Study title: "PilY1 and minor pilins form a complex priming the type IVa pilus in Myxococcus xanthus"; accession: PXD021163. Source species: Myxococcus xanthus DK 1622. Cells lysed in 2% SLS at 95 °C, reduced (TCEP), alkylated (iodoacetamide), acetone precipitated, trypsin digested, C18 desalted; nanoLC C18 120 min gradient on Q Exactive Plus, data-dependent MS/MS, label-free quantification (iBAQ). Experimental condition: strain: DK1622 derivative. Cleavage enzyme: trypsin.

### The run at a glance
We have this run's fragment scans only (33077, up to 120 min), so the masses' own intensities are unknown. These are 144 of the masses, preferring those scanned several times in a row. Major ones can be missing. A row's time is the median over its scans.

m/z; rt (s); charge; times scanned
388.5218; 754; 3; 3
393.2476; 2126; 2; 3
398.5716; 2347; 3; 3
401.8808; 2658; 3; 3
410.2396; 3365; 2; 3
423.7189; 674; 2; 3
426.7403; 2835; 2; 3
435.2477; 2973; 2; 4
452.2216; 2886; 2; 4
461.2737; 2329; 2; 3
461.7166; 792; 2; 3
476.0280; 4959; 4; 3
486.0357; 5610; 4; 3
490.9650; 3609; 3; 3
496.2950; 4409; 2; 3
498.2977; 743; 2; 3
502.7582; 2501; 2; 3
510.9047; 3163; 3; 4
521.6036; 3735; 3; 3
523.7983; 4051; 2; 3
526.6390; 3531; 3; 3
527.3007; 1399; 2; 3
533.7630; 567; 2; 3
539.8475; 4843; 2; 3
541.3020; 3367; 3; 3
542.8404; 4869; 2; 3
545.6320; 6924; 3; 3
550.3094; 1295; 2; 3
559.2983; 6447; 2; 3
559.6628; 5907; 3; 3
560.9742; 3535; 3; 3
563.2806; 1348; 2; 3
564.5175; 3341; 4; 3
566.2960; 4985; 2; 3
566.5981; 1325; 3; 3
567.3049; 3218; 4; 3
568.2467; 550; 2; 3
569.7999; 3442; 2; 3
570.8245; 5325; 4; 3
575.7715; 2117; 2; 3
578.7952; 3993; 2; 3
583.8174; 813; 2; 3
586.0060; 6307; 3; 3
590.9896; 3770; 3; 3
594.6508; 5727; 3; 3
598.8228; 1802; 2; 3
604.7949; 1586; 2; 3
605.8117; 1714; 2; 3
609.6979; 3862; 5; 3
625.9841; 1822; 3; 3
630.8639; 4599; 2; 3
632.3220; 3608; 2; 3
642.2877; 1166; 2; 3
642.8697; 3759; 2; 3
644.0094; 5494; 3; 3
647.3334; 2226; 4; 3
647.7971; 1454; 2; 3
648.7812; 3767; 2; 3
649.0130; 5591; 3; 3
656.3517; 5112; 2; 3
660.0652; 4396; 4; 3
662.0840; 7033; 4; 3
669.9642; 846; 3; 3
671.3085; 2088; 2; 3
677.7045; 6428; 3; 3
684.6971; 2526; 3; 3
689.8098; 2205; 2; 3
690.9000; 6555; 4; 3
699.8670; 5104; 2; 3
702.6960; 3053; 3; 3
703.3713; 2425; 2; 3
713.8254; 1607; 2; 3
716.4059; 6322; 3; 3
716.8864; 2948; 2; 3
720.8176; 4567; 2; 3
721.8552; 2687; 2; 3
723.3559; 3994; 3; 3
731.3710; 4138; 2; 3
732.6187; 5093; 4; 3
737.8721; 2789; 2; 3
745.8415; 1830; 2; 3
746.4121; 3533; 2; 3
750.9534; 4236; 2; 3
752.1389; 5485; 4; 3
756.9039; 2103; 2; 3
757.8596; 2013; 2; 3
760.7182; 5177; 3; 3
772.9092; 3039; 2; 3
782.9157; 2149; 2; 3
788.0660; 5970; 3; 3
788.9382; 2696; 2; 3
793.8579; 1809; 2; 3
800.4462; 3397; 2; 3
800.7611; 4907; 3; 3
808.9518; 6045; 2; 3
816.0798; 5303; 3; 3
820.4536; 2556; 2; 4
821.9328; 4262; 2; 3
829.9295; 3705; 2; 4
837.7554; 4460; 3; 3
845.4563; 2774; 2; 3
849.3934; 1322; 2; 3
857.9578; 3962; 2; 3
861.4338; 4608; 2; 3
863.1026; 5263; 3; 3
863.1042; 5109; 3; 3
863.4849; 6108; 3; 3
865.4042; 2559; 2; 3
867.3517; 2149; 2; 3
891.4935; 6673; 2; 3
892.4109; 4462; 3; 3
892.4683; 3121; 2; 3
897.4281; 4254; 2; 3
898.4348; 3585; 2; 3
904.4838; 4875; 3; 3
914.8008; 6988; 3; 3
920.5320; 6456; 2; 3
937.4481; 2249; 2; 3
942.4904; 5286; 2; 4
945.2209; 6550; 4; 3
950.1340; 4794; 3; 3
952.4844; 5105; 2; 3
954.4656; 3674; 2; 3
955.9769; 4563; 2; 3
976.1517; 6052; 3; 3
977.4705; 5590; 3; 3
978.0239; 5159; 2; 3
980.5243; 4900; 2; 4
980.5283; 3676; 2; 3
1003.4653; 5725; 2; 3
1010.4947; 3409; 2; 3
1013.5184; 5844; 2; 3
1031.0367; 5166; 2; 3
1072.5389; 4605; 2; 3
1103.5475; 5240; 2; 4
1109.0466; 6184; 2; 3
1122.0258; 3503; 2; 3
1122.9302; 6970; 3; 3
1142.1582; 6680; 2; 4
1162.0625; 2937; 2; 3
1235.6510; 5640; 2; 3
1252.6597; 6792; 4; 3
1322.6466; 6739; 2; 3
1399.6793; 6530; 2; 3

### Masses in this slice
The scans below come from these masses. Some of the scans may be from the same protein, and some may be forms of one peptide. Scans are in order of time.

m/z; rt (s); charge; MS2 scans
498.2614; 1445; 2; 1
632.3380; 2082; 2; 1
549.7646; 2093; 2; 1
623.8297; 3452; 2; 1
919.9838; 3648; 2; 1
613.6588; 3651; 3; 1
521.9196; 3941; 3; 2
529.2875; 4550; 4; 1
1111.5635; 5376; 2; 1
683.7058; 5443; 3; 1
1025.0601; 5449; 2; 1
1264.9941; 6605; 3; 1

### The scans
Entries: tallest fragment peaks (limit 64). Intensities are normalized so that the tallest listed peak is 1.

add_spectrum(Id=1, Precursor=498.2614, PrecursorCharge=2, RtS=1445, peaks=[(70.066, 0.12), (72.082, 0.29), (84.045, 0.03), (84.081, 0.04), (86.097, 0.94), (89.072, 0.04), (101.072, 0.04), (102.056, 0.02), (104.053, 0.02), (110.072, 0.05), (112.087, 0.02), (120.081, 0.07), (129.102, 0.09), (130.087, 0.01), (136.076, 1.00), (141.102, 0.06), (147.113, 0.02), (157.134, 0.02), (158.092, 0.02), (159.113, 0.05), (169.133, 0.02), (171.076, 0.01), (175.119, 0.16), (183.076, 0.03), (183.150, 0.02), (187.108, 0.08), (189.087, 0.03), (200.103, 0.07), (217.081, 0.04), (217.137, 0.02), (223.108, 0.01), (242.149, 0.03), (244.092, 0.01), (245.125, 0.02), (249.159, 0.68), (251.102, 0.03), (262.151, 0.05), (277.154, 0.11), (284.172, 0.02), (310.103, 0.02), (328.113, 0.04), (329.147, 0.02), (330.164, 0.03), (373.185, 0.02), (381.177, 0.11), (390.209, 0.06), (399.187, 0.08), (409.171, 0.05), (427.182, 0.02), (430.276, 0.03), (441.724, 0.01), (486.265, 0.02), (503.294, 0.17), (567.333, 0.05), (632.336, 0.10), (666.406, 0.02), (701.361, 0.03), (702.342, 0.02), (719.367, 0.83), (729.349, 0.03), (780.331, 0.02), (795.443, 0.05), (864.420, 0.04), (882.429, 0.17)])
Ranked matches:
1) LYSELQSR	high
Protein: Lipoprotein (MXAN_1162, Q1DD51)
Identified fragments:
- 84.045: imm(E-18)
- 86.097: imm(L/I)
- 101.072: imm(Q)
- 102.056: imm(E)
- 112.087: imm(R-17)
- 136.076: imm(Y)
- 158.092: y1-17
- 175.119: y1
- 189.087: internal SE-28
- 217.081: internal SE
- 223.108: internal YS-28
- 242.149: internal LQ
- 245.125: y2-17
- 249.159: a2
- 251.102: internal YS
- 262.151: y2
- 277.154: b2
- 330.164: internal SEL
- 373.185: y3-17
- 390.209: y3
- 441.724: y7^2
- 486.265: y4-17
- 503.294: y4
- 632.336: y5
- 701.361: y6-18
- 702.342: y6-17
- 719.367: y6
- 864.420: y7-18
- 882.429: y7

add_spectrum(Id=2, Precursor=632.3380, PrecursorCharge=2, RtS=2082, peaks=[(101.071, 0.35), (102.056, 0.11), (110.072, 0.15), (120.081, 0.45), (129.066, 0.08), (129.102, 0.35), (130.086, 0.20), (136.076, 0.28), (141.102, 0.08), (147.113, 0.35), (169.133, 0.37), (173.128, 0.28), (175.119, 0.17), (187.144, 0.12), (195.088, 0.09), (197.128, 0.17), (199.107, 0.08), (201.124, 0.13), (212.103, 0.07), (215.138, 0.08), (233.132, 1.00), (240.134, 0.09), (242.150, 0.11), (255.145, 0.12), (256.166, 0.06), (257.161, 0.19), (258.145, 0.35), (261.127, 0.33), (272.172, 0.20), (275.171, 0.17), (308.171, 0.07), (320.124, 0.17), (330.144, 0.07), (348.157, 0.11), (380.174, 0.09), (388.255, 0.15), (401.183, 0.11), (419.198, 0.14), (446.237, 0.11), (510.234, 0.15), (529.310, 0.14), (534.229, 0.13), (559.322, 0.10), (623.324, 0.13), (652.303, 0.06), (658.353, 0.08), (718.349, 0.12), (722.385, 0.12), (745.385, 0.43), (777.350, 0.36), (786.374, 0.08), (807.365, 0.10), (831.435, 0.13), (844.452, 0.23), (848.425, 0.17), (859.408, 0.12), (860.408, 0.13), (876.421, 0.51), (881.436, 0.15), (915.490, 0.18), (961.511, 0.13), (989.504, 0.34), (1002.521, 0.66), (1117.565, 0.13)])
Ranked matches:
1) RFDDATAVLQK	high
Protein: Lipoprotein (MXAN_1162, Q1DD51)
Identified fragments:
- 101.071: imm(Q)
- 120.081: imm(F)
- 129.102: y1-18
- 130.086: y1-17
- 147.113: y1
- 257.161: y2-18
- 258.145: y2-17
- 275.171: y2
- 380.174: b7-18^2
- 388.255: y3
- 534.229: b4
- 777.350: b7
- 848.425: a8
- 876.421: b8
- 961.511: a9
- 989.504: b9
- 1117.565: b10
Looks chimeric with: M(ox)ISAVSEASVPR, charge 2, m/z 631.82; its peaks: y1 175.119, b2 261.127, y2 272.172, b3 348.157, b4 419.198, y5 529.310, y6 658.353, y7 745.385, y8 844.452, y9 915.490, y10 1002.521

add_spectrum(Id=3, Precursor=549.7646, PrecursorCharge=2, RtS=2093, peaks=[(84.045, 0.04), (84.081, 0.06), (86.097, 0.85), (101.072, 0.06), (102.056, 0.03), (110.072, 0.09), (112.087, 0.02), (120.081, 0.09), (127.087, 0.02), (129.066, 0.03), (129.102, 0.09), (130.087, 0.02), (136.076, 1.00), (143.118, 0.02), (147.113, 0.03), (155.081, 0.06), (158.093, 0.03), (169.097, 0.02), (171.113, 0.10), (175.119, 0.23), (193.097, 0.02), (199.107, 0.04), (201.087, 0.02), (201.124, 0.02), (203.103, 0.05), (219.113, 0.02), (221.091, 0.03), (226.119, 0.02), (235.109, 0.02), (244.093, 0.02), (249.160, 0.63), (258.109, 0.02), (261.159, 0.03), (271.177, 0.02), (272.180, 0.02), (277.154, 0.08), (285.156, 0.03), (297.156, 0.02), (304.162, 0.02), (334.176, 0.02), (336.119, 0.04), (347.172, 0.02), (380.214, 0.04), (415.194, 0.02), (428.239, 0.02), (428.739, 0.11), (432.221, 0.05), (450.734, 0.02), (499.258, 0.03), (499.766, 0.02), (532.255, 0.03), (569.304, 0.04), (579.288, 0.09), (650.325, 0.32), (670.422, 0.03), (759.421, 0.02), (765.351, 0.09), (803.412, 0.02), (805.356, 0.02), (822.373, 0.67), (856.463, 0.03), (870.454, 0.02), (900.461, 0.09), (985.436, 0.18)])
Ranked matches:
1) LYGDAFQER	high
Protein: Lipoprotein (MXAN_1162, Q1DD51)
Identified fragments:
- 84.045: imm(E-18)
- 86.097: imm(L/I)
- 101.072: imm(Q)
- 102.056: imm(E)
- 112.087: imm(R-17)
- 120.081: imm(F)
- 136.076: imm(Y)
- 158.093: y1-17
- 175.119: y1
- 193.097: internal YG-28
- 219.113: internal AF
- 221.091: internal YG
- 244.093: internal GDA
- 249.160: a2
- 258.109: internal QE
- 277.154: b2
- 304.162: y2
- 334.176: b3
- 336.119: internal YGD
- 347.172: internal AFQ
- 415.194: y3-17
- 432.221: y3
- 579.288: y4
- 650.325: y5
- 765.351: y6
- 822.373: y7
- 985.436: y8

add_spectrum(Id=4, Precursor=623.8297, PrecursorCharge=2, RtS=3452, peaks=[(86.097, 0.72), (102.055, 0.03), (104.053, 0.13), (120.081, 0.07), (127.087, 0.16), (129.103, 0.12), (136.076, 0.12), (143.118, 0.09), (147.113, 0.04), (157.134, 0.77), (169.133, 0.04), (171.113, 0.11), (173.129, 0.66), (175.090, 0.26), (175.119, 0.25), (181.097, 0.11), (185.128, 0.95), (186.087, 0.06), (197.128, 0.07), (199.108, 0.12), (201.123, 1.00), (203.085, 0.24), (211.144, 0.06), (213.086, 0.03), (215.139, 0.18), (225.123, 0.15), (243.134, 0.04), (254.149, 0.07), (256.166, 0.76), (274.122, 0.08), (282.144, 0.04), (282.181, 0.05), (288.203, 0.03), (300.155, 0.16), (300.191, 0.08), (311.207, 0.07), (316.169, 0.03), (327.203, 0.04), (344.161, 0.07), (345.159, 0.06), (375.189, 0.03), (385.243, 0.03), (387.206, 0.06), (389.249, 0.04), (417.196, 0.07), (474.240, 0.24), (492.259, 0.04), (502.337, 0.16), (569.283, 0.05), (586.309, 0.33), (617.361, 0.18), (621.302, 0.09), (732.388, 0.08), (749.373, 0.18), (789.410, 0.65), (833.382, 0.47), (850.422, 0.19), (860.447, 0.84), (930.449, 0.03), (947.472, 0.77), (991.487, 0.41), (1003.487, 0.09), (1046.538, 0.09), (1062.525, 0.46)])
Ranked matches:
1) ALAMAGDDLTLR	high
Protein: Lipoprotein (MXAN_1162, Q1DD51)
Identified fragments:
- 86.097: imm(L/I)
- 104.053: imm(M)
- 157.134: a2
- 175.090: internal AM-28
- 175.119: y1
- 185.128: b2
- 197.128: internal LT-18
- 203.085: internal AM
- 215.139: internal LT
- 256.166: b3
- 274.122: internal AMA
- 288.203: y2
- 316.169: internal LAM
- 387.206: b4
- 389.249: y3
- 502.337: y4
- 617.361: y5
- 732.388: y6
- 789.410: y7
- 860.447: y8
- 991.487: y9
- 1062.525: y10
Looks chimeric with: ELGLPDEMVSR, charge 2, m/z 623.31; its peaks: b2 243.134, b3 300.155, y4 492.259, y5 621.302, y7 833.382, y9 1003.487

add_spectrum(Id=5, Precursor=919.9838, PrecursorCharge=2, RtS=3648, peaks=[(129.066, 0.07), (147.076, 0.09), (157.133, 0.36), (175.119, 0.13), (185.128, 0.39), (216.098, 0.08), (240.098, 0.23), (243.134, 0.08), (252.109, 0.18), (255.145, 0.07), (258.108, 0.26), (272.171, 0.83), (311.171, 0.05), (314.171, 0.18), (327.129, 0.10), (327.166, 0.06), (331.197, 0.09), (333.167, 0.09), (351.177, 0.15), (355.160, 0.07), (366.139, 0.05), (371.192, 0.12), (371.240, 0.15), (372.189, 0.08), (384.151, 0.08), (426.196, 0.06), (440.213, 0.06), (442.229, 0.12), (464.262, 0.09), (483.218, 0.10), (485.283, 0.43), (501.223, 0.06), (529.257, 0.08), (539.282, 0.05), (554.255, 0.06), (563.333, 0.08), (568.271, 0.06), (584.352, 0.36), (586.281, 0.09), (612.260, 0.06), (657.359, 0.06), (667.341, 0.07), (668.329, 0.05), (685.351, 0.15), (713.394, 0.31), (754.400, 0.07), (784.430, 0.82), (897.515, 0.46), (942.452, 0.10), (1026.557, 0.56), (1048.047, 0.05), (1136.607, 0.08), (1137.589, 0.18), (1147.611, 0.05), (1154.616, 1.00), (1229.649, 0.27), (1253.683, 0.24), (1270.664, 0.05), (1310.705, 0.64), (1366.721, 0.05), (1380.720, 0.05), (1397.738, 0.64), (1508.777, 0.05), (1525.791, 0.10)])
Ranked matches:
1) ALEQSGVQEIAEVNVPR	high
Protein: Lipoprotein (MXAN_1162, Q1DD51)
Identified fragments:
- 157.133: a2
- 175.119: y1
- 185.128: b2
- 216.098: internal QS
- 240.098: internal EQ-18
- 243.134: internal LE
- 255.145: y2-17
- 258.108: internal EQ
- 272.171: y2
- 311.171: internal NVP
- 314.171: b3
- 371.192: internal LEQ
- 371.240: y3
- 372.189: internal QSGV
- 442.229: b4
- 485.283: y4
- 529.257: b5
- 568.271: b6-18
- 584.352: y5
- 586.281: b6
- 657.359: a7
- 667.341: b7-18
- 668.329: b7-17
- 685.351: b7
- 713.394: y6
- 754.400: y14-18^2
- 784.430: y7
- 897.515: y8
- 942.452: b9
- 1026.557: y9
- 1136.607: y10-18
- 1137.589: y10-17
- 1154.616: y10
- 1253.683: y11
- 1310.705: y12
- 1380.720: y13-17
- 1397.738: y13
- 1508.777: y14-17
- 1525.791: y14
Looks chimeric with: HNVLVVASASPTLTHPSQLTAQELSR, charge 3, m/z 919.50; its peaks: b2 252.109, b3 351.177, b4 464.262, b5 563.333, y11 1229.649

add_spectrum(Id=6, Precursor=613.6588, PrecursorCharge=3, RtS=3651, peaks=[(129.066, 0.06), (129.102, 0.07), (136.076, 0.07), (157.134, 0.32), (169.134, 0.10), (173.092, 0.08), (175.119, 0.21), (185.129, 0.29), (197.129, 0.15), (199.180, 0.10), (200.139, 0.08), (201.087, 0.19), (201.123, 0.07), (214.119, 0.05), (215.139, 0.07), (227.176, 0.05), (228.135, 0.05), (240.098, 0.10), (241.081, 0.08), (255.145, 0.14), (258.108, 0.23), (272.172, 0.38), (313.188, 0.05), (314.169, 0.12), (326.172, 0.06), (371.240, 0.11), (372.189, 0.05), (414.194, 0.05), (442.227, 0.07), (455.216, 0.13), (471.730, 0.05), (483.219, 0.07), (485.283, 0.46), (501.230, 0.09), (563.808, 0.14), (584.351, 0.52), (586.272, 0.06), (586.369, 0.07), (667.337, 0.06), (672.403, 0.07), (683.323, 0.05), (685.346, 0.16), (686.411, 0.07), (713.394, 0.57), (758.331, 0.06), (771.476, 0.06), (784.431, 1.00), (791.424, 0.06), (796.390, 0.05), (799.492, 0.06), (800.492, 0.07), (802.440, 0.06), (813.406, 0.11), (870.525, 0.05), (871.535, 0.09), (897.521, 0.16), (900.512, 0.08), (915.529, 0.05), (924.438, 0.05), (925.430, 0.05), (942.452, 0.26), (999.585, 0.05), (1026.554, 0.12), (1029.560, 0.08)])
The same neutral mass as scan 5, at another charge and at about the same time. Shared peaks include that scan's y2, y3, y4, y5, y6, y7, y8 and y9.
Ranked matches:
1) ALEQSGVQEIAEVNVPR	high
Protein: Lipoprotein (MXAN_1162, Q1DD51)
Identified fragments:
- 157.134: a2
- 169.134: internal VP-28
- 173.092: internal AE-28
- 175.119: y1
- 185.129: b2
- 197.129: internal VP
- 200.139: internal VQ-28
- 201.087: internal AE
- 214.119: internal VN
- 228.135: internal VQ
- 240.098: internal EQ-18
- 255.145: y2-17
- 258.108: internal EQ
- 272.172: y2
- 313.188: internal VNV
- 314.169: b3
- 371.240: y3
- 372.189: internal QSGV
- 442.227: b4
- 485.283: y4
- 584.351: y5
- 667.337: b7-18
- 685.346: b7
- 713.394: y6
- 784.431: y7
- 796.390: b8-17
- 813.406: b8
- 897.521: y8
- 924.438: b9-18
- 925.430: b9-17
- 942.452: b9
- 1026.554: y9

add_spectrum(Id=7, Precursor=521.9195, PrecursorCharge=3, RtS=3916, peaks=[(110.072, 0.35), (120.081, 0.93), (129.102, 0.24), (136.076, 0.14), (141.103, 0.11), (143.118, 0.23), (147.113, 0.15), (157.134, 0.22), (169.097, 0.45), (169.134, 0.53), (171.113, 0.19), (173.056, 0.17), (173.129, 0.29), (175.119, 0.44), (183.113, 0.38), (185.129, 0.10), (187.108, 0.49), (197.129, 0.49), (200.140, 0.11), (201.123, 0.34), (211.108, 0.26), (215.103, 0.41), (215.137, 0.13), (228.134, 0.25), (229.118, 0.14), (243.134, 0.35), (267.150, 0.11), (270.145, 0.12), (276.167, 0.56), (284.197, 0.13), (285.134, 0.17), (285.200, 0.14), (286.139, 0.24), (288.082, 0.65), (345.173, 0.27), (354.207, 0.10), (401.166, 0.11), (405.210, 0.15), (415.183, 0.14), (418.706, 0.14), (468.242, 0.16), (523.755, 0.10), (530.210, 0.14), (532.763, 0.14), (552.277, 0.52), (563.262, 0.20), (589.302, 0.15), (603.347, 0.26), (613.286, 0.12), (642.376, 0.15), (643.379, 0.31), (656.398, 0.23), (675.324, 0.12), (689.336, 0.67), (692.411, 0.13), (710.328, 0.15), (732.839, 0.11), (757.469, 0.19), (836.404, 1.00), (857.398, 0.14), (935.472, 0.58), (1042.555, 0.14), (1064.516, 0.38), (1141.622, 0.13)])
Ranked matches:
1) VDGDLEVFHFETR	high
Protein: Lipoprotein (MXAN_1162, Q1DD51)
Identified fragments:
- 110.072: imm(H)
- 120.081: imm(F)
- 173.056: internal DG
- 175.119: y1
- 187.108: a2
- 201.123: internal DL-28
- 215.103: b2
- 215.137: internal LE-28
- 229.118: internal DL
- 243.134: internal LE
- 276.167: y2
- 285.134: internal FH
- 286.139: internal GDL
- 288.082: internal DGD
- 345.173: y5^2
- 401.166: internal DGDL
- 405.210: y3
- 415.183: internal GDLE
- 418.706: y6^2
- 468.242: y7^2
- 523.755: y8-18^2
- 532.763: y8^2
- 552.277: y4
- 589.302: y9^2
- 675.324: y11^2
- 689.336: y5
- 710.328: b7-18
- 732.839: y12^2
- 836.404: y6
- 857.398: b8-18
- 935.472: y7
- 1064.516: y8

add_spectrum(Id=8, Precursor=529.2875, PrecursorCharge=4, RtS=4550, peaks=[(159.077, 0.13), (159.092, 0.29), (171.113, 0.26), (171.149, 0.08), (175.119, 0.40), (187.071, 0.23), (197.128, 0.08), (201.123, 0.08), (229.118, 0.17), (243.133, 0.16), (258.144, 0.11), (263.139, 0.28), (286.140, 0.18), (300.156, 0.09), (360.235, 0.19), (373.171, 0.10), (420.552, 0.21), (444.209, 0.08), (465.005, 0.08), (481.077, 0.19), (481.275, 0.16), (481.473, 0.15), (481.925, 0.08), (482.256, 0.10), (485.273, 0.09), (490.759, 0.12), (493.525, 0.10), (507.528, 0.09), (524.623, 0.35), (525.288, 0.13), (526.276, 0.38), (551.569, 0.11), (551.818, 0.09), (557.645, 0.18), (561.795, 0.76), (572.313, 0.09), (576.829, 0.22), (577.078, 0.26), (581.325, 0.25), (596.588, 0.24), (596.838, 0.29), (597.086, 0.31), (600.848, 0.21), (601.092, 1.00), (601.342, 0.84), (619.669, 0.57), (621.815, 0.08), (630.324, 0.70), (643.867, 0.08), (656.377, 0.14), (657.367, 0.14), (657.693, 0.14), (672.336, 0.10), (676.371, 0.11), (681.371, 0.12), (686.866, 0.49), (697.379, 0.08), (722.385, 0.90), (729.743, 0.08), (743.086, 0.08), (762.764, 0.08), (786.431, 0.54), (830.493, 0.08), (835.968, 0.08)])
Ranked matches:
1) SGLDAVKALHAAVMQRFSGR	high
Protein: Lipoprotein (MXAN_1162, Q1DD51)
Identified fragments:
- 159.077: internal DA-28
- 171.113: internal GL
- 175.119: y1
- 187.071: internal DA
- 201.123: internal LD-28
- 229.118: internal LD
- 258.144: b3
- 286.140: internal GLD
- 300.156: internal LDA
- 373.171: b4
- 420.552: y11^3
- 444.209: b5
- 465.005: y17^4
- 481.925: y13^3
- 482.256: y13^3 M+1
- 490.759: y8^2
- 507.528: y19^4
- 524.623: y14^3
- 526.276: y9^2
- 557.645: y15^3
- 561.795: y10^2
- 581.325: y16^3
- 619.669: y17^3
- 621.815: y11-17^2
- 630.324: y11^2
- 657.367: y18^3
- 676.371: y19^3
- 686.866: y12^2
- 722.385: y13^2
- 786.431: y14^2
- 835.968: y15^2

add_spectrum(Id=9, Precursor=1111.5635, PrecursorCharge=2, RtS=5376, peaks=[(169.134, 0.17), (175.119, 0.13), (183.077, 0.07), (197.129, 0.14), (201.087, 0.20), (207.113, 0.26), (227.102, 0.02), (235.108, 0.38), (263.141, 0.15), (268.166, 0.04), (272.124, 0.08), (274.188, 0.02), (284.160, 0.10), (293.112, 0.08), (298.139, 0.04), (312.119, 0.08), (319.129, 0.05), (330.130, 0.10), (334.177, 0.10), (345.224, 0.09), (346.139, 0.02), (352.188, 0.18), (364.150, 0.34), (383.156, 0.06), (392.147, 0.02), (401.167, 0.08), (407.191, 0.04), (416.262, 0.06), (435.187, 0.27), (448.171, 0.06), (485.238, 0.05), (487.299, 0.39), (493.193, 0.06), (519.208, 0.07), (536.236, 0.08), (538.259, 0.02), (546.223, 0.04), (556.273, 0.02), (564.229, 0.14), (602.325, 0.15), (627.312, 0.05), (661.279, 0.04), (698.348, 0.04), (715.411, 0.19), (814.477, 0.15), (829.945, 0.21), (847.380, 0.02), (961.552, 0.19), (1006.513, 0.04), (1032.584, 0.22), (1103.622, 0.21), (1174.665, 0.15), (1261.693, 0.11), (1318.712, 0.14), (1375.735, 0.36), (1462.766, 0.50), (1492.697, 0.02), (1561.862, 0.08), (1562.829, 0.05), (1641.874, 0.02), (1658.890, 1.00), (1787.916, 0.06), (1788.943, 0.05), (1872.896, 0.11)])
Ranked matches:
1) AYEAEPVSGGSAAAFVLDAAAVR	high
Protein: Lipoprotein (MXAN_1162, Q1DD51)
Identified fragments:
- 169.134: internal PV-28
- 175.119: y1
- 183.077: internal EA-18
- 197.129: internal PV
- 201.087: internal EA
- 207.113: a2
- 227.102: internal EP
- 235.108: b2
- 274.188: y2
- 284.160: internal PVS
- 293.112: internal YE
- 298.139: internal AEP
- 312.119: internal EAE-18
- 330.130: internal EAE
- 345.224: y3
- 346.139: b3-18
- 364.150: b3
- 407.191: a4
- 416.262: y4
- 435.187: b4
- 485.238: internal PVSGGS
- 487.299: y5
- 493.193: internal YEAE
- 536.236: a5
- 546.223: b5-18
- 564.229: b5
- 602.325: y6
- 661.279: b6
- 715.411: y7
- 814.477: y8
- 829.945: y18^2
- 847.380: b8
- 961.552: y9
- 1032.584: y10
- 1103.622: y11
- 1174.665: y12
- 1261.693: y13
- 1318.712: y14
- 1375.735: y15
- 1462.766: y16
- 1641.874: y18-17
- 1658.890: y18
- 1787.916: y19

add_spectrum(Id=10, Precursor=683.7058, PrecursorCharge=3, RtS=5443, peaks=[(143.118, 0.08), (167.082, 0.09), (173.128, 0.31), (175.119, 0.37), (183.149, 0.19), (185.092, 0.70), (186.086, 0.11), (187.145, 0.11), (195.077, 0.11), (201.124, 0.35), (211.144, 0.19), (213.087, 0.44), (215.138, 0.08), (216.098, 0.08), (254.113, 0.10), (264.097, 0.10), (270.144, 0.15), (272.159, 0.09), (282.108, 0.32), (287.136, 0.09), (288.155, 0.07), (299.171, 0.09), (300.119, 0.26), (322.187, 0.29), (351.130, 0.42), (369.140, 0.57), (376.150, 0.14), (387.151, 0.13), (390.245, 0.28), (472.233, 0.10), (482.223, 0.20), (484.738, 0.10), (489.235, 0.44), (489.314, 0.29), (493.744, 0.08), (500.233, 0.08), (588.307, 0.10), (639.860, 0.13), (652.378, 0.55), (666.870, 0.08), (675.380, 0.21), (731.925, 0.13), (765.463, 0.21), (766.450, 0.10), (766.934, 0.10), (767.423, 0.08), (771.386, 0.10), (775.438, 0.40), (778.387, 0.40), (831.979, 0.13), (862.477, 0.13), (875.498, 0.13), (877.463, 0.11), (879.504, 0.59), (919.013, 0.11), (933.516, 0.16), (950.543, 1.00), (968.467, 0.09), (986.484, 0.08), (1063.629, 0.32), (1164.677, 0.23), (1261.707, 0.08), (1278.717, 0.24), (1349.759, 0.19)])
Ranked matches:
1) DPSSISLANTLANLYVSKR	high
Protein: Lipoprotein (MXAN_1162, Q1DD51)
Identified fragments:
- 173.128: internal SI-28
- 175.119: y1
- 185.092: a2
- 186.086: internal AN
- 187.145: internal TL-28
- 195.077: b2-18
- 201.124: internal SI
- 213.087: b2
- 215.138: internal TL
- 216.098: internal NT
- 270.144: internal SSI-18
- 272.159: internal SLA
- 282.108: b3-18
- 287.136: internal ANT
- 288.155: internal SSI
- 299.171: internal LAN
- 300.119: b3
- 369.140: b4-18
- 387.151: b4
- 390.245: y3
- 482.223: b5-18
- 489.314: y4
- 500.233: b5
- 639.860: y11^2
- 652.378: y5
- 666.870: y12-17^2
- 675.380: y12^2
- 731.925: y13^2
- 765.463: y6
- 771.386: b8
- 775.438: y14^2
- 831.979: y15^2
- 862.477: y7-17
- 875.498: y16^2
- 879.504: y7
- 919.013: y17^2
- 933.516: y8-17
- 950.543: y8
- 968.467: b10-18
- 986.484: b10
- 1063.629: y9
- 1164.677: y10
- 1278.717: y11
- 1349.759: y12

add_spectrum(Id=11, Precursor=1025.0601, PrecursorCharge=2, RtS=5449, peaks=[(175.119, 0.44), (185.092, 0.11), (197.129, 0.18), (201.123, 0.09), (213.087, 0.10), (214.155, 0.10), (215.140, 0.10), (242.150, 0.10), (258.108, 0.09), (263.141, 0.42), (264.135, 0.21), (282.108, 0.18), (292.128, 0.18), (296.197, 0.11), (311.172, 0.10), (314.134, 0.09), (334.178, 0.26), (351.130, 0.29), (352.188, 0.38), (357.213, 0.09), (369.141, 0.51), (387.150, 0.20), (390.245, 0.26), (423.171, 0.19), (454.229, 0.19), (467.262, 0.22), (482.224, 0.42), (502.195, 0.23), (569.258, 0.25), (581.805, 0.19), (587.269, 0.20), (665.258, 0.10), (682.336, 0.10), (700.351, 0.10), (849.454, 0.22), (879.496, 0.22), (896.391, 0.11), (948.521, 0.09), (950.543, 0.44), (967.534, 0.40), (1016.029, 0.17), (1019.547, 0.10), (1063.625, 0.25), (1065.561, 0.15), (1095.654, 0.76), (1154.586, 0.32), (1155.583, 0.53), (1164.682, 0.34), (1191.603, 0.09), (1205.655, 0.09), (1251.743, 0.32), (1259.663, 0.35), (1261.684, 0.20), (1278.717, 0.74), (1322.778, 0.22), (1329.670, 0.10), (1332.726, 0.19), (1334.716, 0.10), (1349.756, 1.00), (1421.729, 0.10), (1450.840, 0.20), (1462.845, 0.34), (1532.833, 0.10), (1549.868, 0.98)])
Same neutral mass as scan 10, at another charge and at about the same time. Recurring here: scan 10's y1, y3, y7, y8, y9, y10, y11 and y12.
Ranked matches:
1) DPSSISLANTLANLYVSKR	fairly high
Protein: Lipoprotein (MXAN_1162, Q1DD51)
Identified fragments:
- 175.119: y1
- 185.092: a2
- 197.129: internal TL-18
- 201.123: internal SI
- 213.087: b2
- 215.140: internal TL
- 263.141: internal YV
- 282.108: b3-18
- 369.141: b4-18
- 387.150: b4
- 390.245: y3
- 482.224: b5-18
- 569.258: b6-18
- 587.269: b6
- 682.336: b7-18
- 700.351: b7
- 879.496: y7
- 950.543: y8
- 967.534: y18^2
- 1063.625: y9
- 1164.682: y10
- 1261.684: y11-17
- 1278.717: y11
- 1332.726: y12-17
- 1349.756: y12
- 1462.845: y13
- 1532.833: y14-17
- 1549.868: y14

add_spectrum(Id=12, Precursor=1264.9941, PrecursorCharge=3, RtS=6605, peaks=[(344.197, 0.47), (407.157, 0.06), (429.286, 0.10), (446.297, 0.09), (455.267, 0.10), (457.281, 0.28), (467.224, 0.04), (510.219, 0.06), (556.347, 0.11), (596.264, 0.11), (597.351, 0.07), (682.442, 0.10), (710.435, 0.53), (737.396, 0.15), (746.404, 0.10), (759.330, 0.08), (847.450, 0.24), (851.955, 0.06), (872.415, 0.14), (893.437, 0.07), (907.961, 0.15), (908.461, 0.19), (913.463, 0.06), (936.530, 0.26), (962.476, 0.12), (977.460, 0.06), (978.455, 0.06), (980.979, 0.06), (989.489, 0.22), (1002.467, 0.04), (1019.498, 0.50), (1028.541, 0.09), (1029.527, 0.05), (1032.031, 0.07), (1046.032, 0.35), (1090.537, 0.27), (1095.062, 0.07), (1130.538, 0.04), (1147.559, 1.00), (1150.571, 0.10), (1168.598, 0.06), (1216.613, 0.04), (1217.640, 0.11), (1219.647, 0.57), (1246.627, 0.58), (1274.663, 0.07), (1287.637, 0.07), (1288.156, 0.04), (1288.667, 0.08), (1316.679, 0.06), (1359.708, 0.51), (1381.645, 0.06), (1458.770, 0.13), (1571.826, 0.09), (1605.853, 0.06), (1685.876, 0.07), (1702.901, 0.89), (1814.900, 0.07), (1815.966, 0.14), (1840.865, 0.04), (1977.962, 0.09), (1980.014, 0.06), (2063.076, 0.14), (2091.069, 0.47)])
Ranked matches:
1) RVPPFIPEPDAPPSANEYLPFVIVGAGDTGNESLVK	high
Protein: Lipoprotein (MXAN_1162, Q1DD51)
Identified fragments:
- 344.197: internal PFV
- 407.157: internal NEY
- 446.297: y4
- 455.267: internal PPFI
- 457.281: internal LPFV
- 467.224: internal PPSAN
- 510.219: internal PEPDA
- 556.347: internal PFVIV
- 596.264: internal PPSANE
- 597.351: b5
- 682.442: a6
- 710.435: b6
- 746.404: y7
- 847.450: y8
- 851.955: y17^2
- 907.961: b17^2
- 908.461: b17^2 M+1
- 936.530: b8
- 962.476: y9
- 980.979: b18-17^2
- 989.489: b18^2
- 1002.467: y10-17
- 1019.498: y10
- 1046.032: b19^2
- 1090.537: y11
- 1130.538: y12-17
- 1147.559: y12
- 1217.640: b22^2
- 1219.647: b11
- 1246.627: y13
- 1359.708: y14
- 1458.770: y15
- 1571.826: b15
- 1605.853: y16
- 1685.876: b16
- 1702.901: y17
- 1814.900: b17
- 1815.966: y18
- 1977.962: b18
- 2091.069: b19

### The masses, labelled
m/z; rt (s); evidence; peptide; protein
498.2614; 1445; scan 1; LYSELQSR; Lipoprotein (Q1DD51)
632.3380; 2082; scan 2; RFDDATAVLQK; Lipoprotein (Q1DD51)
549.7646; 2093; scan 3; LYGDAFQER; Lipoprotein (Q1DD51)
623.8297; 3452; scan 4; ALAMAGDDLTLR; Lipoprotein (Q1DD51)
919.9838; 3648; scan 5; ALEQSGVQEIAEVNVPR; Lipoprotein (Q1DD51)
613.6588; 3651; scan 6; ALEQSGVQEIAEVNVPR; Lipoprotein (Q1DD51)
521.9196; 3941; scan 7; VDGDLEVFHFETR; Lipoprotein (Q1DD51)
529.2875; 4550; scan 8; SGLDAVKALHAAVMQRFSGR; Lipoprotein (Q1DD51)
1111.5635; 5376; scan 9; AYEAEPVSGGSAAAFVLDAAAVR; Lipoprotein (Q1DD51)
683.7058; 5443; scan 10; DPSSISLANTLANLYVSKR; Lipoprotein (Q1DD51)
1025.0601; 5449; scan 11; DPSSISLANTLANLYVSKR; Lipoprotein (Q1DD51)
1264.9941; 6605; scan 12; RVPPFIPEPDAPPSANEYLPFVIVGAGDTGNESLVK; Lipoprotein (Q1DD51)

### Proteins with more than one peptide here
- Scans 1, 2, 3, 4, 5, 6, 7, 8, 9, 10, 11 and 12: 10 peptides of Lipoprotein (MXAN_1162, Q1DD51). These scans cover residues 571-608, 643-654, 680-702, 719-735, 835-892 and 911-930 of its 1259 residues.